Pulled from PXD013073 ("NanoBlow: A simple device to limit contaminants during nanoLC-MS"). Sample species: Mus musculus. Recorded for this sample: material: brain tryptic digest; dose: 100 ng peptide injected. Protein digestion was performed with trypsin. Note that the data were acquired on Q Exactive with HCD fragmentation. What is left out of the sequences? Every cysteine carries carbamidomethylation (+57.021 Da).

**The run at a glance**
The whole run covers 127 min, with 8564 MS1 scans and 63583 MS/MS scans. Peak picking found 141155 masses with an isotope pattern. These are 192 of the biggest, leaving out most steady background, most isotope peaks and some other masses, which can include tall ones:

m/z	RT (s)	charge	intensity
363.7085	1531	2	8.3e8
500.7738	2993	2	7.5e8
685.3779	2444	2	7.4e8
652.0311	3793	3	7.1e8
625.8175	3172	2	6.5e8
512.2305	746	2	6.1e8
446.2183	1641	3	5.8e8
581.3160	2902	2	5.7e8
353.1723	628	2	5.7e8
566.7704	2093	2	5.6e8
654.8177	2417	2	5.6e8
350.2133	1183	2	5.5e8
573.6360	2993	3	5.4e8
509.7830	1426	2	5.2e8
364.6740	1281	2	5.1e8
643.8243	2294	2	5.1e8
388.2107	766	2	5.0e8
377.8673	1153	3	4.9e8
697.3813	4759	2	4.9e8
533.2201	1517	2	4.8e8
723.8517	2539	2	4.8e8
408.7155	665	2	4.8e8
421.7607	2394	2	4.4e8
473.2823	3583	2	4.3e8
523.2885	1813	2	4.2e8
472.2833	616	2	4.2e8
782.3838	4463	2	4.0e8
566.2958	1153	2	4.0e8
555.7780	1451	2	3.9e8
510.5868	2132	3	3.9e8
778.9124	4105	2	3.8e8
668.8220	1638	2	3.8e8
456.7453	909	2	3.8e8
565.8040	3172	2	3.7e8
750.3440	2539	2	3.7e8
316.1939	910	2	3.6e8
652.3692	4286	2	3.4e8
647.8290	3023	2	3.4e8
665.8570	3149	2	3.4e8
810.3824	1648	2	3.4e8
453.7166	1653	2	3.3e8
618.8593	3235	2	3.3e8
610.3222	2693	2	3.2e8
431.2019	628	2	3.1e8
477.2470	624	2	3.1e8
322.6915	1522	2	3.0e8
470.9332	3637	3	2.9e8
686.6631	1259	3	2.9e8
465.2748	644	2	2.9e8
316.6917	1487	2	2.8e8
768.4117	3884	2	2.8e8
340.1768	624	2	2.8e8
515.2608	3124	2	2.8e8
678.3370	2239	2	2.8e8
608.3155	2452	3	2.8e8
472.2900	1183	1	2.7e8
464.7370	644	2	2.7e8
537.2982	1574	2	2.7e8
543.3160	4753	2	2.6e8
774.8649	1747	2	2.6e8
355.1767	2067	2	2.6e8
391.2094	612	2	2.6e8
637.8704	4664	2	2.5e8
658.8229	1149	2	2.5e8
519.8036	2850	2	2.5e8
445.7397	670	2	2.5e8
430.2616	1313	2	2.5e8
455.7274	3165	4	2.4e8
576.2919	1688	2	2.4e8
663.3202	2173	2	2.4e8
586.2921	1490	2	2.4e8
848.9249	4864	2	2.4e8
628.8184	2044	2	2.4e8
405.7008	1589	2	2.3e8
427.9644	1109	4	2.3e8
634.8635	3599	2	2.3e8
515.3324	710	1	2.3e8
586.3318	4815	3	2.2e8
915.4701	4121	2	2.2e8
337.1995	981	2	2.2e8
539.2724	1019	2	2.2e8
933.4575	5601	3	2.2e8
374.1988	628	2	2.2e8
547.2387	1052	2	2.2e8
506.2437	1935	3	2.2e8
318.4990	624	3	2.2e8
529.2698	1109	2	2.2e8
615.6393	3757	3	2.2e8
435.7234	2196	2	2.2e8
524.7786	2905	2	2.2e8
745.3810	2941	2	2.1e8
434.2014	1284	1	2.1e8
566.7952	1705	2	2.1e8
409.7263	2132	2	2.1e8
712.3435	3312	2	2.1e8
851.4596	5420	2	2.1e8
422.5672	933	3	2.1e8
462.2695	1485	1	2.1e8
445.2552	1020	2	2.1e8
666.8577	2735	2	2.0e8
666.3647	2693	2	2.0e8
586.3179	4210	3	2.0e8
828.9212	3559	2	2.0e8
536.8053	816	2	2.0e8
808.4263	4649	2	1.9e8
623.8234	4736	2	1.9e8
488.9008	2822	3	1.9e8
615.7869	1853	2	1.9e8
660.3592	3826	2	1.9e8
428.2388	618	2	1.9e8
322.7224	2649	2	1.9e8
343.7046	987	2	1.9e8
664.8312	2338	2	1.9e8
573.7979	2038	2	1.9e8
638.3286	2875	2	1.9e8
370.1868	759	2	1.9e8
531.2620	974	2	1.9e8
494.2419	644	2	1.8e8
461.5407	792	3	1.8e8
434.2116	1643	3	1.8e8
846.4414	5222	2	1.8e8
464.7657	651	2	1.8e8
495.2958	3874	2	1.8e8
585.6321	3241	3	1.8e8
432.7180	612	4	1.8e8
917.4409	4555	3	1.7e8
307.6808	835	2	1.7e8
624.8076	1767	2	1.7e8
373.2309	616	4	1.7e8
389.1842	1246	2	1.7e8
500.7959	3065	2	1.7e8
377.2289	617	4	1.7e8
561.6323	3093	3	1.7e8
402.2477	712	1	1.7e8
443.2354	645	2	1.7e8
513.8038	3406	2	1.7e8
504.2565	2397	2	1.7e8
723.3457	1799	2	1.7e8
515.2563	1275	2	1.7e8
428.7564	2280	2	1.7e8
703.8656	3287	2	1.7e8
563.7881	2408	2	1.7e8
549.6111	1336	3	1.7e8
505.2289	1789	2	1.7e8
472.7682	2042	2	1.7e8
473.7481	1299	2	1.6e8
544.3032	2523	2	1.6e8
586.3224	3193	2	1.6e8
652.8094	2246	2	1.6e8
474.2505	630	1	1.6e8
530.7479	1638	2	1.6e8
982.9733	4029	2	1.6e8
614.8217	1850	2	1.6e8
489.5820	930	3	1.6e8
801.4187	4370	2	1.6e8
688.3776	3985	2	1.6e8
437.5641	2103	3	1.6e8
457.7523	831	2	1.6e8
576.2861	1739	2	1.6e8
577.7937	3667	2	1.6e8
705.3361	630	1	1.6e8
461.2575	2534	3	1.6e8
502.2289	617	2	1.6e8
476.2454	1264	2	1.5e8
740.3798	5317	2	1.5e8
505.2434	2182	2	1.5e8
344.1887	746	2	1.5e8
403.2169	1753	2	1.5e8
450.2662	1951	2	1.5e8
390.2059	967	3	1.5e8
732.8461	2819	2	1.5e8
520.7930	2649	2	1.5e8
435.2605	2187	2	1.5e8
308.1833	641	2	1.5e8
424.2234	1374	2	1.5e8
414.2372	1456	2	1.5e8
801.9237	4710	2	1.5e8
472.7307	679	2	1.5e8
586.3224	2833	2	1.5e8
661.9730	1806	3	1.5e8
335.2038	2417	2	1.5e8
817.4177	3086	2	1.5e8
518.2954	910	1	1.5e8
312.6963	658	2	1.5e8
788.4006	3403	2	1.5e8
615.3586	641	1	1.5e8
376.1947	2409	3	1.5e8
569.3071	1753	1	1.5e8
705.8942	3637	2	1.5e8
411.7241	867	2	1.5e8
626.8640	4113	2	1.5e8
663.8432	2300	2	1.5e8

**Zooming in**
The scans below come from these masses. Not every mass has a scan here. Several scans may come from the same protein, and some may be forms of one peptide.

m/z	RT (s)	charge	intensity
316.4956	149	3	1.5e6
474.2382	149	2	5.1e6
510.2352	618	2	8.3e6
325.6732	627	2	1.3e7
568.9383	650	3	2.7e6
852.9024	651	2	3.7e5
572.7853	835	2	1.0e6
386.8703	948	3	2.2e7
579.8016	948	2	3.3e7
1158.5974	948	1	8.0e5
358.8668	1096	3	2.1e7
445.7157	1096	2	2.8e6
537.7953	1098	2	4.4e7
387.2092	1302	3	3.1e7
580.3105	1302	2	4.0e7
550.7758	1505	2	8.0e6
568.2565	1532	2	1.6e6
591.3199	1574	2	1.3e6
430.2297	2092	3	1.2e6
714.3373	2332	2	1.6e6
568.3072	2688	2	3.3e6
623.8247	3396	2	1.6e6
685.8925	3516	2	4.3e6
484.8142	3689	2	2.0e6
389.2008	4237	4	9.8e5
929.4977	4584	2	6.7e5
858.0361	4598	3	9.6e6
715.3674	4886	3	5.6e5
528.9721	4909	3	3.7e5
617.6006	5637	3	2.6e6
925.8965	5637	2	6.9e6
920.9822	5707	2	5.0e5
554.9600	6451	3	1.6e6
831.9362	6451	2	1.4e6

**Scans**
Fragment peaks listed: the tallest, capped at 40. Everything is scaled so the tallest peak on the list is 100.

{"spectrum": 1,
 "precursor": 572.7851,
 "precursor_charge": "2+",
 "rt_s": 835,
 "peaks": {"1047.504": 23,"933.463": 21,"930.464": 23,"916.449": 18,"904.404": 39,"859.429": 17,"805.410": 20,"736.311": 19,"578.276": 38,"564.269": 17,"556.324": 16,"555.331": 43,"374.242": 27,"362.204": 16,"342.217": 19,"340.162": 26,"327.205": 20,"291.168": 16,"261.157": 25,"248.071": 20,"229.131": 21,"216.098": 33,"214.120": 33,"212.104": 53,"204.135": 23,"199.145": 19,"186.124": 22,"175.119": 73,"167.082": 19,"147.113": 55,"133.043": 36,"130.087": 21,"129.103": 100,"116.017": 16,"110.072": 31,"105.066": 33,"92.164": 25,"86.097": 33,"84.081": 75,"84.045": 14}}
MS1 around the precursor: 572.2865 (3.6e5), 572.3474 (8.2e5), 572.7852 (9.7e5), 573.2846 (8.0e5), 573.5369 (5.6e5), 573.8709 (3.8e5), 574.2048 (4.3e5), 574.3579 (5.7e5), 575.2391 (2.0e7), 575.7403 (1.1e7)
ID: PNQNLSEASGK
Est. probability: 99%
Assignments:
147.113,y1
204.135,y2
291.168,y3
362.204,y4
578.276,y6
805.410,y8
933.463,y9
1047.504,y10
212.104,b2
340.162,b3
129.103,y1-H2O
130.087,y1-NH3
186.124,y2-H2O
916.449,y9-NH3
564.269,prec-NH3²⁺
216.098,ASG internal
84.045,Imm-E-H2O
84.081,Imm-K-NH3
86.097,Imm-L/I

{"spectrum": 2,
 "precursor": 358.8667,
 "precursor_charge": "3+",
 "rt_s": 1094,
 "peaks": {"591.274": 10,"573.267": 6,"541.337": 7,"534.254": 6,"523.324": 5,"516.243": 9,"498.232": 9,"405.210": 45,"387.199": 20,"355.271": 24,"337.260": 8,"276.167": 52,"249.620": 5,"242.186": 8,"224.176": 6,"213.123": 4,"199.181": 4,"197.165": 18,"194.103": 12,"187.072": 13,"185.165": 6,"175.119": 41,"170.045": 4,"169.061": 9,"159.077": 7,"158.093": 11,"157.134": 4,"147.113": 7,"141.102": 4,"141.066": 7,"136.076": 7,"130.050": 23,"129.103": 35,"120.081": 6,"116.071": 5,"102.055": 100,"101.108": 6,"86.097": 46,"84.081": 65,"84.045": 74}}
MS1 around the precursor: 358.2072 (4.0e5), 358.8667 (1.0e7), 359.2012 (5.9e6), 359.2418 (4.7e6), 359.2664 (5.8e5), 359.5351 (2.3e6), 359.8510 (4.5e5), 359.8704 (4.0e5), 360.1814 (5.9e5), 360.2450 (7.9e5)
ID: KLLEGEETR
Est. probability: 99%
Assignments:
175.119,y1
276.167,y2
405.210,y3
534.254,y4
591.274,y5
242.186,b2
355.271,b3
541.337,b5
158.093,y1-NH3
387.199,y3-H2O
194.103,y3-H2O²⁺
516.243,y4-H2O
573.267,y5-H2O
224.176,b2-H2O
337.260,b3-H2O
523.324,b5-H2O
101.108,a1
159.077,EG-CO internal
169.061,EG-H2O internal
187.072,EG internal
84.045,Imm-E-H2O
84.081,Imm-K-NH3
86.097,Imm-L/I
102.055,Imm-E

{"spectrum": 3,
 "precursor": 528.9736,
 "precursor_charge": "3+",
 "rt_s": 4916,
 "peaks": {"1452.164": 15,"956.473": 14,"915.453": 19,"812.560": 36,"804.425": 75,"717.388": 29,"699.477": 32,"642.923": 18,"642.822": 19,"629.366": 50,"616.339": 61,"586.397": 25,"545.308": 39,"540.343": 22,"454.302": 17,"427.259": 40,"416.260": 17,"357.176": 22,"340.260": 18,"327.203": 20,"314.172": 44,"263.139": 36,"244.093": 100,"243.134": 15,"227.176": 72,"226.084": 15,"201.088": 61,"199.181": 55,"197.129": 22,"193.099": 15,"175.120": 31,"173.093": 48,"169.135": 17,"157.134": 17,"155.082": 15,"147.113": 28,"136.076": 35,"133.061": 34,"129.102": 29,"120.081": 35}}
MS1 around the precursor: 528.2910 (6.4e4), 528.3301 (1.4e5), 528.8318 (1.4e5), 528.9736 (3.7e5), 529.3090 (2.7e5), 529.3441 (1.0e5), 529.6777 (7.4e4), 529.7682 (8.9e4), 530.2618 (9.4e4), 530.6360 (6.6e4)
ID: AELLLLQSTAEQLR
Est. probability: 99%
Assignments:
175.120,y1
416.260,y3
545.308,y4
616.339,y5
717.388,y6
804.425,y7
201.088,b2
314.172,b3
427.259,b4
540.343,b5
915.453,y8-NH3
173.093,a2
340.260,LLL internal

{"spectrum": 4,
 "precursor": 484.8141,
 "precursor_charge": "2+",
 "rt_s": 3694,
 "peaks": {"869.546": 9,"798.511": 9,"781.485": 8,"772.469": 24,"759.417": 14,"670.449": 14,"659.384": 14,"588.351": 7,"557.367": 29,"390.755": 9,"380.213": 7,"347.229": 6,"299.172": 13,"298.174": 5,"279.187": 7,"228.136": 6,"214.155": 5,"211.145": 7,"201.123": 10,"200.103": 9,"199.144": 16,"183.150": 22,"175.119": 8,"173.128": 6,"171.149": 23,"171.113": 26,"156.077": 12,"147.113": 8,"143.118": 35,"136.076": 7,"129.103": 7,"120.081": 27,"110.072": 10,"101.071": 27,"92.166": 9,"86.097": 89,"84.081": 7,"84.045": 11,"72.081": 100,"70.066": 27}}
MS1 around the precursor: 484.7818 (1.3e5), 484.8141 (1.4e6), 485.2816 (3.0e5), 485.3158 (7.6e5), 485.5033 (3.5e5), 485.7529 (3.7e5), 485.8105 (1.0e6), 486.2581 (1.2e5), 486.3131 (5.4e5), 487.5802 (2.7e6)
ID: VAQLPLSLK
Est. probability: 99%
Assignments:
147.113,y1
347.229,y3
557.367,y5
279.187,y5²⁺
670.449,y6
798.511,y7
869.546,y8
171.113,b2
299.172,b3
129.103,y1-H2O
781.485,y7-NH3
390.755,y7-H2O²⁺
143.118,a2
173.128,LS-CO internal
183.150,LP-CO internal
200.103,AQ internal
201.123,LS internal
211.145,LP internal
298.174,PLS internal
70.066,Imm-P
72.081,Imm-V
84.045,Imm-Q-NH3
84.081,Imm-K-NH3
86.097,Imm-L/I
101.071,Imm-Q

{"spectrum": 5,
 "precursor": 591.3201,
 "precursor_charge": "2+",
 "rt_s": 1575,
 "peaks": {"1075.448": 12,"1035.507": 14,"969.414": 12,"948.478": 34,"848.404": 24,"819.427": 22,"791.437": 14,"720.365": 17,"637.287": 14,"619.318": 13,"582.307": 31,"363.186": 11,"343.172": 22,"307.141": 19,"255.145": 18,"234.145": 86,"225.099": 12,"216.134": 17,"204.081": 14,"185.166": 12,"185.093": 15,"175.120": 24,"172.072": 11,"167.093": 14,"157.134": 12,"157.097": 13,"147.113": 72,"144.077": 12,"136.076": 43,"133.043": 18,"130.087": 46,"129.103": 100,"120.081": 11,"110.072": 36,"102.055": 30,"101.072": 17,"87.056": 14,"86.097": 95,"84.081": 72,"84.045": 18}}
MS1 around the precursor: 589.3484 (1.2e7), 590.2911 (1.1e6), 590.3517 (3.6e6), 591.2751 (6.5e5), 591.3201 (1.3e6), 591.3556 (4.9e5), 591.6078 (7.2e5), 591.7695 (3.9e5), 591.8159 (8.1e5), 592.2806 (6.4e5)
ID: RADLYTVESK
Est. probability: 90%
Assignments:
147.113,y1
234.145,y2
363.186,y3
343.172,b3
619.318,b5
720.365,b6
819.427,b7
948.478,b8
1035.507,b9
129.103,y1-H2O
130.087,y1-NH3
216.134,y2-H2O
791.437,a7
582.307,prec-H2O²⁺
84.045,Imm-E-H2O
84.081,Imm-K-NH3
86.097,Imm-L/I
102.055,Imm-E
136.076,Imm-Y

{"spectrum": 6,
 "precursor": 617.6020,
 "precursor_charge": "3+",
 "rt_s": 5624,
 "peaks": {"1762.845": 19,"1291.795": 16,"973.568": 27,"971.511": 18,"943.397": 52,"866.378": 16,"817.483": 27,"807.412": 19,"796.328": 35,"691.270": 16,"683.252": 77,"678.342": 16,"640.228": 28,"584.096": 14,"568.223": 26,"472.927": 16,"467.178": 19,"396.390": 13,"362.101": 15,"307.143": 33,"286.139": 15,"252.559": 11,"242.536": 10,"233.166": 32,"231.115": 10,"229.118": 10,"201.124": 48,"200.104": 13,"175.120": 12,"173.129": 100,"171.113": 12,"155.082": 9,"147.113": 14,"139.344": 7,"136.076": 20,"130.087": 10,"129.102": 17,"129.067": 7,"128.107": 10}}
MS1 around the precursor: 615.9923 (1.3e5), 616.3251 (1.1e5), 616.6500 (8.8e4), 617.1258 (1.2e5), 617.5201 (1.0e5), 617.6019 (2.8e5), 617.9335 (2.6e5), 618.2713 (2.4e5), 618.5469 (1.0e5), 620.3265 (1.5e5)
ID: TVMDDFAQFLDTCCK
Est. probability: 99%
Assignments:
147.113,y1
307.143,y2
467.178,y3
568.223,y4
683.252,y5
796.328,y6
943.397,y7
201.124,b2
129.102,y1-H2O
130.087,y1-NH3
866.378,y14-H2O²⁺
691.270,b6-H2O
173.129,a2
200.104,AQ internal
229.118,LD internal
231.115,VM internal
362.101,MDD internal

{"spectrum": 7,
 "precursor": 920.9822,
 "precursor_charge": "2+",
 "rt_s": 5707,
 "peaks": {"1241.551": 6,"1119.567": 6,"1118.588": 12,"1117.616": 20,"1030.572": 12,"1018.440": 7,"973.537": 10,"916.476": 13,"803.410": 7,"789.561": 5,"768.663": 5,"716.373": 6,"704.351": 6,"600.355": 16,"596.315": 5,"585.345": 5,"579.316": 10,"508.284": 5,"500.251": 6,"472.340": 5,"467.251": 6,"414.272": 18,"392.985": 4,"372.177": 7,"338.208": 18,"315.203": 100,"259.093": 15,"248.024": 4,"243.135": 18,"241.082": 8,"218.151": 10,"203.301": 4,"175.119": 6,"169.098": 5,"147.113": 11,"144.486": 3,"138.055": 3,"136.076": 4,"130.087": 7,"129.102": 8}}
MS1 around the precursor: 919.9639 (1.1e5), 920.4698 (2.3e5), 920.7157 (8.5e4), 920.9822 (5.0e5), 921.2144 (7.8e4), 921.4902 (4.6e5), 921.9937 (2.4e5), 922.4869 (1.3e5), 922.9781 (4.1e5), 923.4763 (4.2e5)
ID: [Gln->pyro-Glu]-QIIEEQSGPYIWVPAK
Est. probability: 99%
Assignments:
147.113,y1
218.151,y2
315.203,y3
414.272,y4
600.355,y5
1030.572,y9
1117.616,y10
338.208,b3
467.251,b4
129.102,y1-H2O
130.087,y1-NH3
169.098,PA internal
241.082,EE-H2O internal
243.135,IE internal
259.093,EE internal
372.177,IEE internal
136.076,Imm-Y

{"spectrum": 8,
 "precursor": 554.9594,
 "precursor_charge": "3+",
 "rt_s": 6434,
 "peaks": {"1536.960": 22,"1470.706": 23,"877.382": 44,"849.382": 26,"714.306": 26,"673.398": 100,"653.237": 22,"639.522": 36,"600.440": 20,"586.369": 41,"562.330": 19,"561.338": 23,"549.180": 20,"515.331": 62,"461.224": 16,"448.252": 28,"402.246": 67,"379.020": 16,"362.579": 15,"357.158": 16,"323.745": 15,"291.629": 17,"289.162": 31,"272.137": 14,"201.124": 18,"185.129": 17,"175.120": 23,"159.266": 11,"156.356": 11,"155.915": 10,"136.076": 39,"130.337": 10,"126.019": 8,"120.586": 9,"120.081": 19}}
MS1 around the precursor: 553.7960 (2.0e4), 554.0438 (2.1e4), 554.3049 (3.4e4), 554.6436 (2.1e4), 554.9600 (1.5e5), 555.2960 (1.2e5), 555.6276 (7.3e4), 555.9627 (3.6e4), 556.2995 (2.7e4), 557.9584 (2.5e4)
ID: LPCVEDYLSAILNR
Est. probability: 99%
Assignments:
175.120,y1
289.162,y2
402.246,y3
515.331,y4
586.369,y5
673.398,y6
714.306,b6
877.382,b7
272.137,y2-NH3
849.382,a7
185.129,AI internal
201.124,LS internal
357.158,PCV internal
136.076,Imm-Y

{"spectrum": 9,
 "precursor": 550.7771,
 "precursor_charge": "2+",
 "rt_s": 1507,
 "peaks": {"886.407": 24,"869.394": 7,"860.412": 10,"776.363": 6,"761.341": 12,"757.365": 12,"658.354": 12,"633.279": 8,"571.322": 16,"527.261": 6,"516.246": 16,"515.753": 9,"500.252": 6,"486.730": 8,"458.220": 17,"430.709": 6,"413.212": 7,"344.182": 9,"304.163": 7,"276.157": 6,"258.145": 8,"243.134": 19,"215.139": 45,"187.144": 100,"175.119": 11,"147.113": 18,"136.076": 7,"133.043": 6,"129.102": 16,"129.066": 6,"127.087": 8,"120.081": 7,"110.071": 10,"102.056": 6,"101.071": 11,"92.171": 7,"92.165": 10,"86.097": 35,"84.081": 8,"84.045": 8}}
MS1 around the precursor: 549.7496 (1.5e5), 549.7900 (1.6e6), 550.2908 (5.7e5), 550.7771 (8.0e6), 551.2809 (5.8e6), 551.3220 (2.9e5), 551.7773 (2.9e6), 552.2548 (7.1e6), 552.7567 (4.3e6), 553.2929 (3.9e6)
ID: TLEMVNHEK
Est. probability: 99%
Assignments:
147.113,y1
276.157,y2
413.212,y3
527.261,y4
757.365,y6
886.407,y7
500.252,y8²⁺
215.139,b2
344.182,b3
129.102,y1-H2O
258.145,y2-H2O
869.394,y7-NH3
187.144,a2
243.134,LE internal
84.045,Imm-E-H2O
84.081,Imm-K-NH3
86.097,Imm-L/I
102.056,Imm-E
110.071,Imm-H

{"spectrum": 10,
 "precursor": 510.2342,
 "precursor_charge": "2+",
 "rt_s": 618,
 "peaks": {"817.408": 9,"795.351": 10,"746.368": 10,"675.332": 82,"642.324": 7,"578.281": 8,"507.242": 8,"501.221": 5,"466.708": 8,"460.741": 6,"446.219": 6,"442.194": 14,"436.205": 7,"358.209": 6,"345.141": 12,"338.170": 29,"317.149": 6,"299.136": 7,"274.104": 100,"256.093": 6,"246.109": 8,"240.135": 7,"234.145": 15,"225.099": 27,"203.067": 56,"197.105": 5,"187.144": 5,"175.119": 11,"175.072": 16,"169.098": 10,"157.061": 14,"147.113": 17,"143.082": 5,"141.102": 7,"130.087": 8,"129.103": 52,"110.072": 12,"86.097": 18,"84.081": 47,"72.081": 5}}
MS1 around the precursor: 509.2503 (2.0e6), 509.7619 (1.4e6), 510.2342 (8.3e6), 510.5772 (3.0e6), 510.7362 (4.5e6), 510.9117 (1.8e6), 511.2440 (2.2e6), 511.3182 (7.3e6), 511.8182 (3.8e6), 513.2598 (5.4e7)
ID: SDAAPAASDSK
Est. probability: 99%
Assignments:
147.113,y1
234.145,y2
436.205,y4
507.242,y5
578.281,y6
675.332,y7
338.170,y7²⁺
746.368,y8
817.408,y9
203.067,b2
274.104,b3
345.141,b4
442.194,b5
129.103,y1-H2O
130.087,y1-NH3
256.093,b3-H2O
175.072,a2
246.109,a3
317.149,a4
141.102,AP-CO internal
143.082,AA internal
169.098,AP internal
240.135,AAP internal
84.081,Imm-K-NH3

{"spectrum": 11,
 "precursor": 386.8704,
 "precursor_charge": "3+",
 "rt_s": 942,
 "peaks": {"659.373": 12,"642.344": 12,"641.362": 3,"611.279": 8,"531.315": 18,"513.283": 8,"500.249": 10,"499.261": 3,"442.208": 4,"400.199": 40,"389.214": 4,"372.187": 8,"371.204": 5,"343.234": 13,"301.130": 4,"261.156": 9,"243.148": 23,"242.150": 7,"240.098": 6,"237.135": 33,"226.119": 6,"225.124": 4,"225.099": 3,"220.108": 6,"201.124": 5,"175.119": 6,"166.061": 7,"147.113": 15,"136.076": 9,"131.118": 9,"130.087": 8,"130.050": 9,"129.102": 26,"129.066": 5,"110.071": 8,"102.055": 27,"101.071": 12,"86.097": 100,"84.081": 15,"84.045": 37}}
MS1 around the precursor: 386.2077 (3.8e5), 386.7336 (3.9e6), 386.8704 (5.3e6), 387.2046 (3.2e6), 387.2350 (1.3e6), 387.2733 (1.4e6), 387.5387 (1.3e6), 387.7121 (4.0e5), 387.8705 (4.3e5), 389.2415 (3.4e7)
ID: VHYLEQQNK
Est. probability: 99%
Assignments:
147.113,y1
261.156,y2
389.214,y3
237.135,b2
400.199,b3
513.283,b4
129.102,y1-H2O
130.087,y1-NH3
243.148,y2-H2O
371.204,y3-H2O
372.187,y3-NH3
499.261,y4-H2O
500.249,y4-NH3
301.130,HY internal
84.045,Imm-E-H2O
84.081,Imm-K-NH3
86.097,Imm-L/I
101.071,Imm-Q
102.055,Imm-E
110.071,Imm-H
136.076,Imm-Y

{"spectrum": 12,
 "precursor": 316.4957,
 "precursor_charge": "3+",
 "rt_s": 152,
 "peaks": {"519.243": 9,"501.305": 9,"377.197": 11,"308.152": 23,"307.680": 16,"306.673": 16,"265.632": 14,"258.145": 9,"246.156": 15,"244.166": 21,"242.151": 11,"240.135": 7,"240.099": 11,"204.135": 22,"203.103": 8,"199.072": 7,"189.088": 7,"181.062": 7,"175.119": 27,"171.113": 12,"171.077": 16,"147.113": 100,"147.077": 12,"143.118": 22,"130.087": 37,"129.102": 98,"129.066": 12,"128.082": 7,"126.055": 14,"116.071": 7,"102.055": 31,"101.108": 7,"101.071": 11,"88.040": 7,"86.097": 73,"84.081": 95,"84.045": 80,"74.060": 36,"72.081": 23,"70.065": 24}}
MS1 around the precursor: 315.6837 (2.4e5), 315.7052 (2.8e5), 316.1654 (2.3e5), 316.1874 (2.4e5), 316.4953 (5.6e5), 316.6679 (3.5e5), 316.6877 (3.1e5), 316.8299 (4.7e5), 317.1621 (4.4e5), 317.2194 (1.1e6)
ID: ESTEEKPK
Est. probability: 90%
Assignments:
147.113,y1
74.060,y1²⁺
244.166,y2
501.305,y4
129.102,y1-H2O
130.087,y1-NH3
242.151,y4-H2O²⁺
306.673,y5-H2O²⁺
199.072,b2-H2O
102.055,a1
189.088,a2
70.065,Imm-P
84.045,Imm-E-H2O
84.081,Imm-K-NH3
101.108,Imm-K

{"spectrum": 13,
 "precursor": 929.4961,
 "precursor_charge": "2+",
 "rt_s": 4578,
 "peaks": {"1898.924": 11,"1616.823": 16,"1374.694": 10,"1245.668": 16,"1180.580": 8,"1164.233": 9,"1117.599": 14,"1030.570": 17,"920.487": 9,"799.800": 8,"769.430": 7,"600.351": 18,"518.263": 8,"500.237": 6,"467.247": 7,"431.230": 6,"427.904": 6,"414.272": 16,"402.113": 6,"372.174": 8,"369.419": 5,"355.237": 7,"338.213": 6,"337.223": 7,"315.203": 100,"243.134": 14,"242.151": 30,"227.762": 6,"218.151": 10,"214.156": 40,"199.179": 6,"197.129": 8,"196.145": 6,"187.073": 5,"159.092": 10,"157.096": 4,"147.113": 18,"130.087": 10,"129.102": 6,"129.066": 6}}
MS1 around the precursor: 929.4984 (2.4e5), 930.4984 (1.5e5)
Compared with scan 7, the neutral mass is about 17.03 Da heavier. The peaks in common include that scan's y1, y2, y3, y4, y5, y9 and y10. Shifted by that mass: scan 7's b3 to 355.237.
ID: QIIEEQSGPYIWVPAK
Est. probability: 99%
Assignments:
147.113,y1
218.151,y2
315.203,y3
414.272,y4
600.351,y5
1030.570,y9
1117.599,y10
1245.668,y11
1374.694,y12
1616.823,y14
242.151,b2
355.237,b3
129.102,y1-H2O
130.087,y1-NH3
337.223,b3-H2O
338.213,b3-NH3
467.247,b4-NH3
214.156,a2
920.487,prec-H2O²⁺
197.129,VP internal
243.134,IE internal
372.174,IEE internal
431.230,GPYI internal
500.237,IEEQ internal
159.092,Imm-W

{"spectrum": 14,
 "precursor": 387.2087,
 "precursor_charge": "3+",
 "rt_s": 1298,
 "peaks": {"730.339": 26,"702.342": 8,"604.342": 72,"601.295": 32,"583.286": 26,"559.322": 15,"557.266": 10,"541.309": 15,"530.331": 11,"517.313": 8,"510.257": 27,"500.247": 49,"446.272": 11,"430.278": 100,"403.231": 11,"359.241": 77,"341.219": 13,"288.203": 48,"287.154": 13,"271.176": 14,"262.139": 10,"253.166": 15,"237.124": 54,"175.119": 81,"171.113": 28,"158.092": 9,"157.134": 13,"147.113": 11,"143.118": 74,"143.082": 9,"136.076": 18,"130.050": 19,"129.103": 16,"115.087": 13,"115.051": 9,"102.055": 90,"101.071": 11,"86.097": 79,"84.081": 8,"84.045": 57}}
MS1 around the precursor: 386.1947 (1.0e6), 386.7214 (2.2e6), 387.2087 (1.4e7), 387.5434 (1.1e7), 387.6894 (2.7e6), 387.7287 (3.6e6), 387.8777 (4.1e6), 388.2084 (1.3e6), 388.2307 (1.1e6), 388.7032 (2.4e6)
ID: LRDDTEAAIR
Est. probability: 99%
Assignments:
175.119,y1
288.203,y2
359.241,y3
430.278,y4
559.322,y5
500.247,b4
601.295,b5
730.339,b6
158.092,y1-NH3
271.176,y2-NH3
541.309,y5-H2O
253.166,b2-NH3
583.286,b5-H2O
702.342,a6
115.087,AA-CO internal
143.082,AA internal
84.045,Imm-E-H2O
86.097,Imm-L/I
102.055,Imm-E

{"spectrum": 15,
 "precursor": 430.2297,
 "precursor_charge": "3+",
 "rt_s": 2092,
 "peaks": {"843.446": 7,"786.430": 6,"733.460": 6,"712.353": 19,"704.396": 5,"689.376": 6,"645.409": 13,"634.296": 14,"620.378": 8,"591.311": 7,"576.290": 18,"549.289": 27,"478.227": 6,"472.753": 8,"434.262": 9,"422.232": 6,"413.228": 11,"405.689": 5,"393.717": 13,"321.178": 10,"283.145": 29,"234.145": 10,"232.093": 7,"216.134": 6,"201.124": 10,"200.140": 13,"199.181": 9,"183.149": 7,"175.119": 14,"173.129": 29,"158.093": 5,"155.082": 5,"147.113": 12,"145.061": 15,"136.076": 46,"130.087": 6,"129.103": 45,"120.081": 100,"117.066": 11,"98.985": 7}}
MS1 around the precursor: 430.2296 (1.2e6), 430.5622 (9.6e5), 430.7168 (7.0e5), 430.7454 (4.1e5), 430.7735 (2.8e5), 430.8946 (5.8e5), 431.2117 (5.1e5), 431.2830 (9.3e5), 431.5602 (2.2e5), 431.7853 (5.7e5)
ID: SGSITGPLYTHR
Est. probability: 99%
Assignments:
175.119,y1
413.228,y3
576.290,y4
689.376,y5
786.430,y6
393.717,y6²⁺
843.446,y7
422.232,y7²⁺
472.753,y8²⁺
145.061,b2
232.093,b3
158.093,y1-NH3
117.066,a2
136.076,Imm-Y

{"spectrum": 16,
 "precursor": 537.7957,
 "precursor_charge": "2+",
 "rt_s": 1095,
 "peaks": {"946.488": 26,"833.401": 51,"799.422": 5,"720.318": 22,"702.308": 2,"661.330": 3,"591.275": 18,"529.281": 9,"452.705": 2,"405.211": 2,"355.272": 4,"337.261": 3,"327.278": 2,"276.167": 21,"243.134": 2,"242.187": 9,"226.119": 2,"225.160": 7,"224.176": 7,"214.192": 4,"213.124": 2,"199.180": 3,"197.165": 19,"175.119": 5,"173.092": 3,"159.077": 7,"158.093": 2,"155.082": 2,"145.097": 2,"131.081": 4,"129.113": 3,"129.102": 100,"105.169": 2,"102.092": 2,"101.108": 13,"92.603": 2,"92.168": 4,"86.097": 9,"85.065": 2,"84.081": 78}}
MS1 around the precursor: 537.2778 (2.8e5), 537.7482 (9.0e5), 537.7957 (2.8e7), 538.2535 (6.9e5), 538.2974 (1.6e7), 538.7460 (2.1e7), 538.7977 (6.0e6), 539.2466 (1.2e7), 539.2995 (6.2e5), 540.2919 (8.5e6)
Same neutral mass as scan 2, at another charge and at about the same time. Recurring here: scan 2's b2, b3, y1, y2, y3 and y5.
ID: KLLEGEETR
Est. probability: 99%
Assignments:
175.119,y1
276.167,y2
405.211,y3
591.275,y5
720.318,y6
833.401,y7
946.488,y8
242.187,b2
355.272,b3
799.422,b7
158.093,y1-NH3
702.308,y6-H2O
224.176,b2-H2O
225.160,b2-NH3
337.261,b3-H2O
101.108,a1
214.192,a2
327.278,a3
529.281,prec-NH3²⁺
243.134,LE internal
84.081,Imm-K-NH3
86.097,Imm-L/I
129.113,Imm-R

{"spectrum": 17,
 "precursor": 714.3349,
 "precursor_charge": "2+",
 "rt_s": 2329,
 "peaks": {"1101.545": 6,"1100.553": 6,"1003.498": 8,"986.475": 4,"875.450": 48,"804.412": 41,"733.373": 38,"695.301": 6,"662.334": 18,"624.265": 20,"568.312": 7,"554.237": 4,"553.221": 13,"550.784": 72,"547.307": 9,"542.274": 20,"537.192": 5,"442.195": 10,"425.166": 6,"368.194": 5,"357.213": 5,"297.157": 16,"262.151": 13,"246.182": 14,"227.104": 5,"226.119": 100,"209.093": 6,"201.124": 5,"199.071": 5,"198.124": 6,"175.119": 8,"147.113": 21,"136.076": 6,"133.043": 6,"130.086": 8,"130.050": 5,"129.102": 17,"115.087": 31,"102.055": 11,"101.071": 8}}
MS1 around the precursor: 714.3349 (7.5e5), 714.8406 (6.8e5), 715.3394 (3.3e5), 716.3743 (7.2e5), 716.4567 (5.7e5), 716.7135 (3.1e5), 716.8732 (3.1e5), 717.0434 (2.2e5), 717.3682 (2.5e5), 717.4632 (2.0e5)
ID: ES[Dehydrated]EPQAAADATEVK
Est. probability: 65%
Alternative assignments: ESE[Dehydrated]PQAAADATEVK, 15%; E[Dehydrated]SEPQAAADATEVK, 10%
Assignments (best match):
147.113,y1
246.182,y2
547.307,y5
662.334,y6
733.373,y7
804.412,y8
875.450,y9
1003.498,y10
1100.553,y11
550.784,y11²⁺
199.071,b2
425.166,b4
553.221,b5
624.265,b6
695.301,b7
129.102,y1-H2O
130.086,y1-NH3
357.213,y3-H2O
986.475,y10-NH3
542.274,y11-NH3²⁺
102.055,a1
198.124,PQ-CO internal
209.093,EP-H2O internal
226.119,PQ internal
227.104,EP internal
297.157,PQA internal
368.194,PQAA internal
101.071,Imm-Q

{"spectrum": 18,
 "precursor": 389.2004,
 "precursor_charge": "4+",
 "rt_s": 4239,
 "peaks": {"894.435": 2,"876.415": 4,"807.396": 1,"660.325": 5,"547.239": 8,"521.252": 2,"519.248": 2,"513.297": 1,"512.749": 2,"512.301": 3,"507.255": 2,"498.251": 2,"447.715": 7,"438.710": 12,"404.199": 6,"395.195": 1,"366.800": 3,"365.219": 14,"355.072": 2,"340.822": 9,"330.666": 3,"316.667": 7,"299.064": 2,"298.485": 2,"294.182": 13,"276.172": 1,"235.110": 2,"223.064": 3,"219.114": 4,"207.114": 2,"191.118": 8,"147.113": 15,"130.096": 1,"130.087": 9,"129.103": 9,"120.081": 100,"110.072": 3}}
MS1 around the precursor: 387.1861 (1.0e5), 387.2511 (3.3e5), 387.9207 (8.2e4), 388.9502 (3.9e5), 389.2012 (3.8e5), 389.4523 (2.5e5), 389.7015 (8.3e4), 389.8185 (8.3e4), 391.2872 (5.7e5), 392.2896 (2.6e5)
ID: SGQHHIFSFFAFK via the M+1 peak
Est. probability: 75%
Assignments:
147.113,y1
294.182,y2
365.219,y3
547.239,b5
660.325,b6
330.666,b6²⁺
807.396,b7
404.199,b7²⁺
894.435,b8
447.715,b8²⁺
521.252,b9²⁺
129.103,y1-H2O
130.087,y1-NH3
276.172,y2-H2O
395.195,b7-H2O²⁺
876.415,b8-H2O
438.710,b8-H2O²⁺
519.248,a5
191.118,FA-CO internal
207.114,FS-CO internal
219.114,FA internal
235.110,FS internal
110.072,Imm-H
120.081,Imm-F

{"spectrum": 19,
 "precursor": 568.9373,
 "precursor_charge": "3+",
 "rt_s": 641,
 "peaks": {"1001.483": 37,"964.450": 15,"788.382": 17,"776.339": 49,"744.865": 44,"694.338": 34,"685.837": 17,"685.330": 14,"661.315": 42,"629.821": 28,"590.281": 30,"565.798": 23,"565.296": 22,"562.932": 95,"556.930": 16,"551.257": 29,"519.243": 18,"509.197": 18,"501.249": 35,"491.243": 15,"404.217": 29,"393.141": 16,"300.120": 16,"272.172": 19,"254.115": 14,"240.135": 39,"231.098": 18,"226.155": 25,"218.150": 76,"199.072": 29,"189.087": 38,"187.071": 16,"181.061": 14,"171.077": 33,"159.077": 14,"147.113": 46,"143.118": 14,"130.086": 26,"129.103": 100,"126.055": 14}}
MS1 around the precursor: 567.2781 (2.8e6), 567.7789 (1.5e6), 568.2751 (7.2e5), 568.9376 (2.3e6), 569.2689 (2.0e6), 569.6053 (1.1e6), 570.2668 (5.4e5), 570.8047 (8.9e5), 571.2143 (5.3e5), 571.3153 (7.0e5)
ID: ESTEEKPKDAADGEAK
Est. probability: 99%
Assignments:
147.113,y1
218.150,y2
404.217,y4
519.243,y5
590.281,y6
661.315,y7
776.339,y8
1001.483,y10
501.249,y10²⁺
565.296,y11²⁺
629.821,y12²⁺
694.338,y13²⁺
744.865,y14²⁺
788.382,y15²⁺
129.103,y1-H2O
130.086,y1-NH3
685.330,y13-H2O²⁺
685.837,y13-NH3²⁺
199.072,b2-H2O
300.120,b3-H2O
189.087,a2
562.932,prec-H2O³⁺
159.077,DA-CO internal
187.071,DA internal
226.155,KP internal
231.098,TE internal
565.798,y11²⁺ iso1

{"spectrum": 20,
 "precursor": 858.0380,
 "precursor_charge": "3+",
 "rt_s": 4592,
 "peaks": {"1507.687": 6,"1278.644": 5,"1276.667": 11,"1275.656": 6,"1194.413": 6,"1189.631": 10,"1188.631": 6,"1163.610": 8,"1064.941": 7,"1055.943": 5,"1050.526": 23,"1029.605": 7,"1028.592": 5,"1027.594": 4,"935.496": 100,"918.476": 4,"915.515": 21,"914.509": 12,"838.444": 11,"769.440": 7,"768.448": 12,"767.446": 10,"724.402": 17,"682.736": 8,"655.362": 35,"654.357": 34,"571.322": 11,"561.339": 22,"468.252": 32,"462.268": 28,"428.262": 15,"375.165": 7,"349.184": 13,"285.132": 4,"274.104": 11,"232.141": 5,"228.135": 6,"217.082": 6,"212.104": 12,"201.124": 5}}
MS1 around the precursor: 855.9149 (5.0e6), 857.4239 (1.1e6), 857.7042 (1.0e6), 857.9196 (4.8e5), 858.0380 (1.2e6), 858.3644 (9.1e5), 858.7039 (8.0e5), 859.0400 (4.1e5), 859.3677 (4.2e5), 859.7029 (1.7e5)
ID: no confident match

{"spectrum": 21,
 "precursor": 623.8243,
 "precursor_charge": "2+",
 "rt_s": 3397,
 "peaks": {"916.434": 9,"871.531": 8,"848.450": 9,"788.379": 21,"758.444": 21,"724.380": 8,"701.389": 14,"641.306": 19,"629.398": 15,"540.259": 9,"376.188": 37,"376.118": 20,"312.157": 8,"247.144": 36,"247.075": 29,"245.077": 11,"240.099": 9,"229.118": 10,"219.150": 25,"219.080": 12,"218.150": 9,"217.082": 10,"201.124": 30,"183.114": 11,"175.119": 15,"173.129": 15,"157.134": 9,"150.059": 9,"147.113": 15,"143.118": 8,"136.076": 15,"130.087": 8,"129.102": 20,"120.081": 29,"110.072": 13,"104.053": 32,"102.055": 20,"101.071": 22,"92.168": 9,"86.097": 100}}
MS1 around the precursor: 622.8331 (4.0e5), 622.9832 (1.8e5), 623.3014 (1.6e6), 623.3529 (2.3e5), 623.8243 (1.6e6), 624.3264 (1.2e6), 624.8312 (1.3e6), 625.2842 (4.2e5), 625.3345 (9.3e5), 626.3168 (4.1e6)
ID: MDELEGQLLAK
Est. probability: 99%
Assignments:
147.113,y1
218.150,y2
629.398,y6
758.444,y7
871.531,y8
247.075,b2
376.118,b3
129.102,y1-H2O
130.087,y1-NH3
201.124,y2-NH3
219.080,a2
217.082,DE-CO internal
245.077,DE internal
86.097,Imm-L/I
101.071,Imm-Q
102.055,Imm-E
104.053,Imm-M

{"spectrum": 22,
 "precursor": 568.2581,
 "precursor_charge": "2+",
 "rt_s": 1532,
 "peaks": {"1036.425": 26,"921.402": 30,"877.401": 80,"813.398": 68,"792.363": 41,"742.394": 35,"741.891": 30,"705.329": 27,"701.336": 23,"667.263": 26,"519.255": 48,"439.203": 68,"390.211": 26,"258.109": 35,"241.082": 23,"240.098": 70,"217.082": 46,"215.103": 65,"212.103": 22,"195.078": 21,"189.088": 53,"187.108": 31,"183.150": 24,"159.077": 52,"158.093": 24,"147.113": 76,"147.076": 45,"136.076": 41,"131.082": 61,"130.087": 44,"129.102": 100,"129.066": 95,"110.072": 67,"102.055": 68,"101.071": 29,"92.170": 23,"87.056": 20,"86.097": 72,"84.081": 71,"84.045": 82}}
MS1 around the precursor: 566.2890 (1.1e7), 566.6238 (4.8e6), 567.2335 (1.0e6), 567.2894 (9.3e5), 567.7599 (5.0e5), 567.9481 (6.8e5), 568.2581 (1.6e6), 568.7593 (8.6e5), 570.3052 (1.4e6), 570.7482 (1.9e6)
ID: VDESWEQSR
Est. probability: 99%
Assignments:
390.211,y3
519.255,y4
705.329,y5
792.363,y6
921.402,y7
1036.425,y8
215.103,b2
158.093,y1-NH3
187.108,a2
84.045,Imm-E-H2O
101.071,Imm-Q
102.055,Imm-E

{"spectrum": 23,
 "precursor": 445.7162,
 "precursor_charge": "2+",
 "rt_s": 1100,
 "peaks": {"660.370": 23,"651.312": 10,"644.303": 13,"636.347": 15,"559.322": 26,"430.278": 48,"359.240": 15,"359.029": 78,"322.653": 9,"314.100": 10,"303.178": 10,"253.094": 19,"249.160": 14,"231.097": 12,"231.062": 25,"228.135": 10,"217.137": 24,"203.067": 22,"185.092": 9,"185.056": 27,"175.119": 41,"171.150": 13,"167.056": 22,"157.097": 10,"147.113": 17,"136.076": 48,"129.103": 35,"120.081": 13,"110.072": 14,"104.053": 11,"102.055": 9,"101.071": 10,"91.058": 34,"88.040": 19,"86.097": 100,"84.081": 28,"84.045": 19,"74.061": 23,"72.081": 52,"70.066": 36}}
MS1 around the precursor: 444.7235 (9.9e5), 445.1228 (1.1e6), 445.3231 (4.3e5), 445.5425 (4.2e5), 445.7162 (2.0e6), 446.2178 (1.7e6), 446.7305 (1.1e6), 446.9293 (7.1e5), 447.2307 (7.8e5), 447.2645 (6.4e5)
Against scan 14, this peptide measures about 269.19 Da lighter. The peaks in common include that scan's y1, y3, y4 and y5. Moved by the same mass: scan 14's b4 to 231.062 (b2 here).
ID: DDTEAAIR
Est. probability: 99%
Assignments:
175.119,y1
359.240,y3
430.278,y4
559.322,y5
660.370,y6
231.062,b2
314.100,b3-H2O
88.040,a1
203.067,a2
74.061,Imm-T
84.045,Imm-E-H2O
86.097,Imm-L/I
102.055,Imm-E

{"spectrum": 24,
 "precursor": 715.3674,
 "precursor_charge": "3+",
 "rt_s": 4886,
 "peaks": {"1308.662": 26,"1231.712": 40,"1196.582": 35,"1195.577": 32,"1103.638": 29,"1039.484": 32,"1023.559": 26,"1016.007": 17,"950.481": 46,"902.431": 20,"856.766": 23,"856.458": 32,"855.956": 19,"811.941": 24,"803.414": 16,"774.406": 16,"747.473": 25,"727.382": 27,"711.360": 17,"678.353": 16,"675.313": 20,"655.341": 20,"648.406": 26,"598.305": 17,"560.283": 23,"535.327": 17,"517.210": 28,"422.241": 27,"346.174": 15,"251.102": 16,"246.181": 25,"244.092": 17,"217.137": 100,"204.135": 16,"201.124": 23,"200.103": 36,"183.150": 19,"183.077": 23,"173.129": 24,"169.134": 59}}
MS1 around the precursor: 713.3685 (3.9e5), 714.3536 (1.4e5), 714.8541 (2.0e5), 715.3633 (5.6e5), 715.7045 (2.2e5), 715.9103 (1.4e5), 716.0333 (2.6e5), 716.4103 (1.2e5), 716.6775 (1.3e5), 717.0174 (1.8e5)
ID: IMDYSLLLGVHNIDQQER
Est. probability: 90%
Assignments:
560.283,y4
675.313,y5
902.431,y7
1039.484,y8
1195.577,y10
598.305,y10²⁺
1308.662,y11
950.481,y16²⁺
1016.007,y17²⁺
217.137,a2
1196.582,y10 iso1

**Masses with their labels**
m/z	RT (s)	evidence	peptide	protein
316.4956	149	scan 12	ESTEEKPK	Basp1
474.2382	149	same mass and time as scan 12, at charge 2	ESTEEKPK	Basp1
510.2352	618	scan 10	SDAAPAASDSK	Basp1
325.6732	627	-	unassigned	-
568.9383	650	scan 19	ESTEEKPKDAADGEAK	Basp1
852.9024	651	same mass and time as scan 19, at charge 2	ESTEEKPKDAADGEAK	Basp1
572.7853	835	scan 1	PNQNLSEASGK	Synpo
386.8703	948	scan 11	VHYLEQQNK	Nefm
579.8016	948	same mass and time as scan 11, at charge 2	VHYLEQQNK	Nefm
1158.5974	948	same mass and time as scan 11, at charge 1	VHYLEQQNK	Nefm
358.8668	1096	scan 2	KLLEGEETR	Nefm (or a close relative)
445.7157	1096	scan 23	DDTEAAIR	Nefm
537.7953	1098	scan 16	KLLEGEETR	Nefm (or a close relative)
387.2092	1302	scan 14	LRDDTEAAIR	Nefm
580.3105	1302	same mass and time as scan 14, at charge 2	LRDDTEAAIR	Nefm
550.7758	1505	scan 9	TLEMVNHEK	Nefm
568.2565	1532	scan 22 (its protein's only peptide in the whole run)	VDESWEQSR	Rimbp2 (rests on one peptide)
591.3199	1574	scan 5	RADLYTVESK	Nit2
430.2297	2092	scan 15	SGSITGPLYTHR	Nefm
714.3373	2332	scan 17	ES[Dehydrated]EPQAAADATEVK (site uncertain)	Basp1
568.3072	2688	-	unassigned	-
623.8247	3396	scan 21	MDELEGQLLAK	a variant or close relative of Nptxr
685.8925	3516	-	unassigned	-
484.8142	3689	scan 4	VAQLPLSLK	Nptxr
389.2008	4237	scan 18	SGQHHIFSFFAFK via the M+1 peak (uncertain)	Ank2, if the peptide is right
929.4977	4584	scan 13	QIIEEQSGPYIWVPAK	Dlg1
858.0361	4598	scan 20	unassigned	-
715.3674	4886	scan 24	IMDYSLLLGVHNIDQQER	Pip5k1c
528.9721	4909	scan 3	AELLLLQSTAEQLR	Nptxr
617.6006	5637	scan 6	TVMDDFAQFLDTCCK	Alb
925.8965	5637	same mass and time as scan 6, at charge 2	TVMDDFAQFLDTCCK	Alb
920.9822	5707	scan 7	[Gln->pyro-Glu]-QIIEEQSGPYIWVPAK	Dlg1
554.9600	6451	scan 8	LPCVEDYLSAILNR	Alb
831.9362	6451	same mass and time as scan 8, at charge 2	LPCVEDYLSAILNR	Alb

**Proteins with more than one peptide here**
- Scans 2, 9, 11, 14, 15, 16 and 23: 6 peptides of Neurofilament medium polypeptide (Nefm, P08553). These scans cover residues 117-125, 158-166, 193-202, 401-409 and 414-425 of its 848 residues. 1 of the peptides could also come from a close relative.
- Scans 3, 4 and 21: 3 peptides of Neuronal pentraxin receptor (Nptxr, Q99J85) or of its close relatives.
- Scans 6 and 8: 2 peptides of Albumin (Alb, P07724). These scans cover residues 470-483 and 570-584 of its 608 residues.
- Scans 10, 12, 17 and 19: 4 peptides of Brain acid soluble protein 1 (Basp1, Q91XV3). These scans cover residues 39-68 and 160-170 of its 226 residues.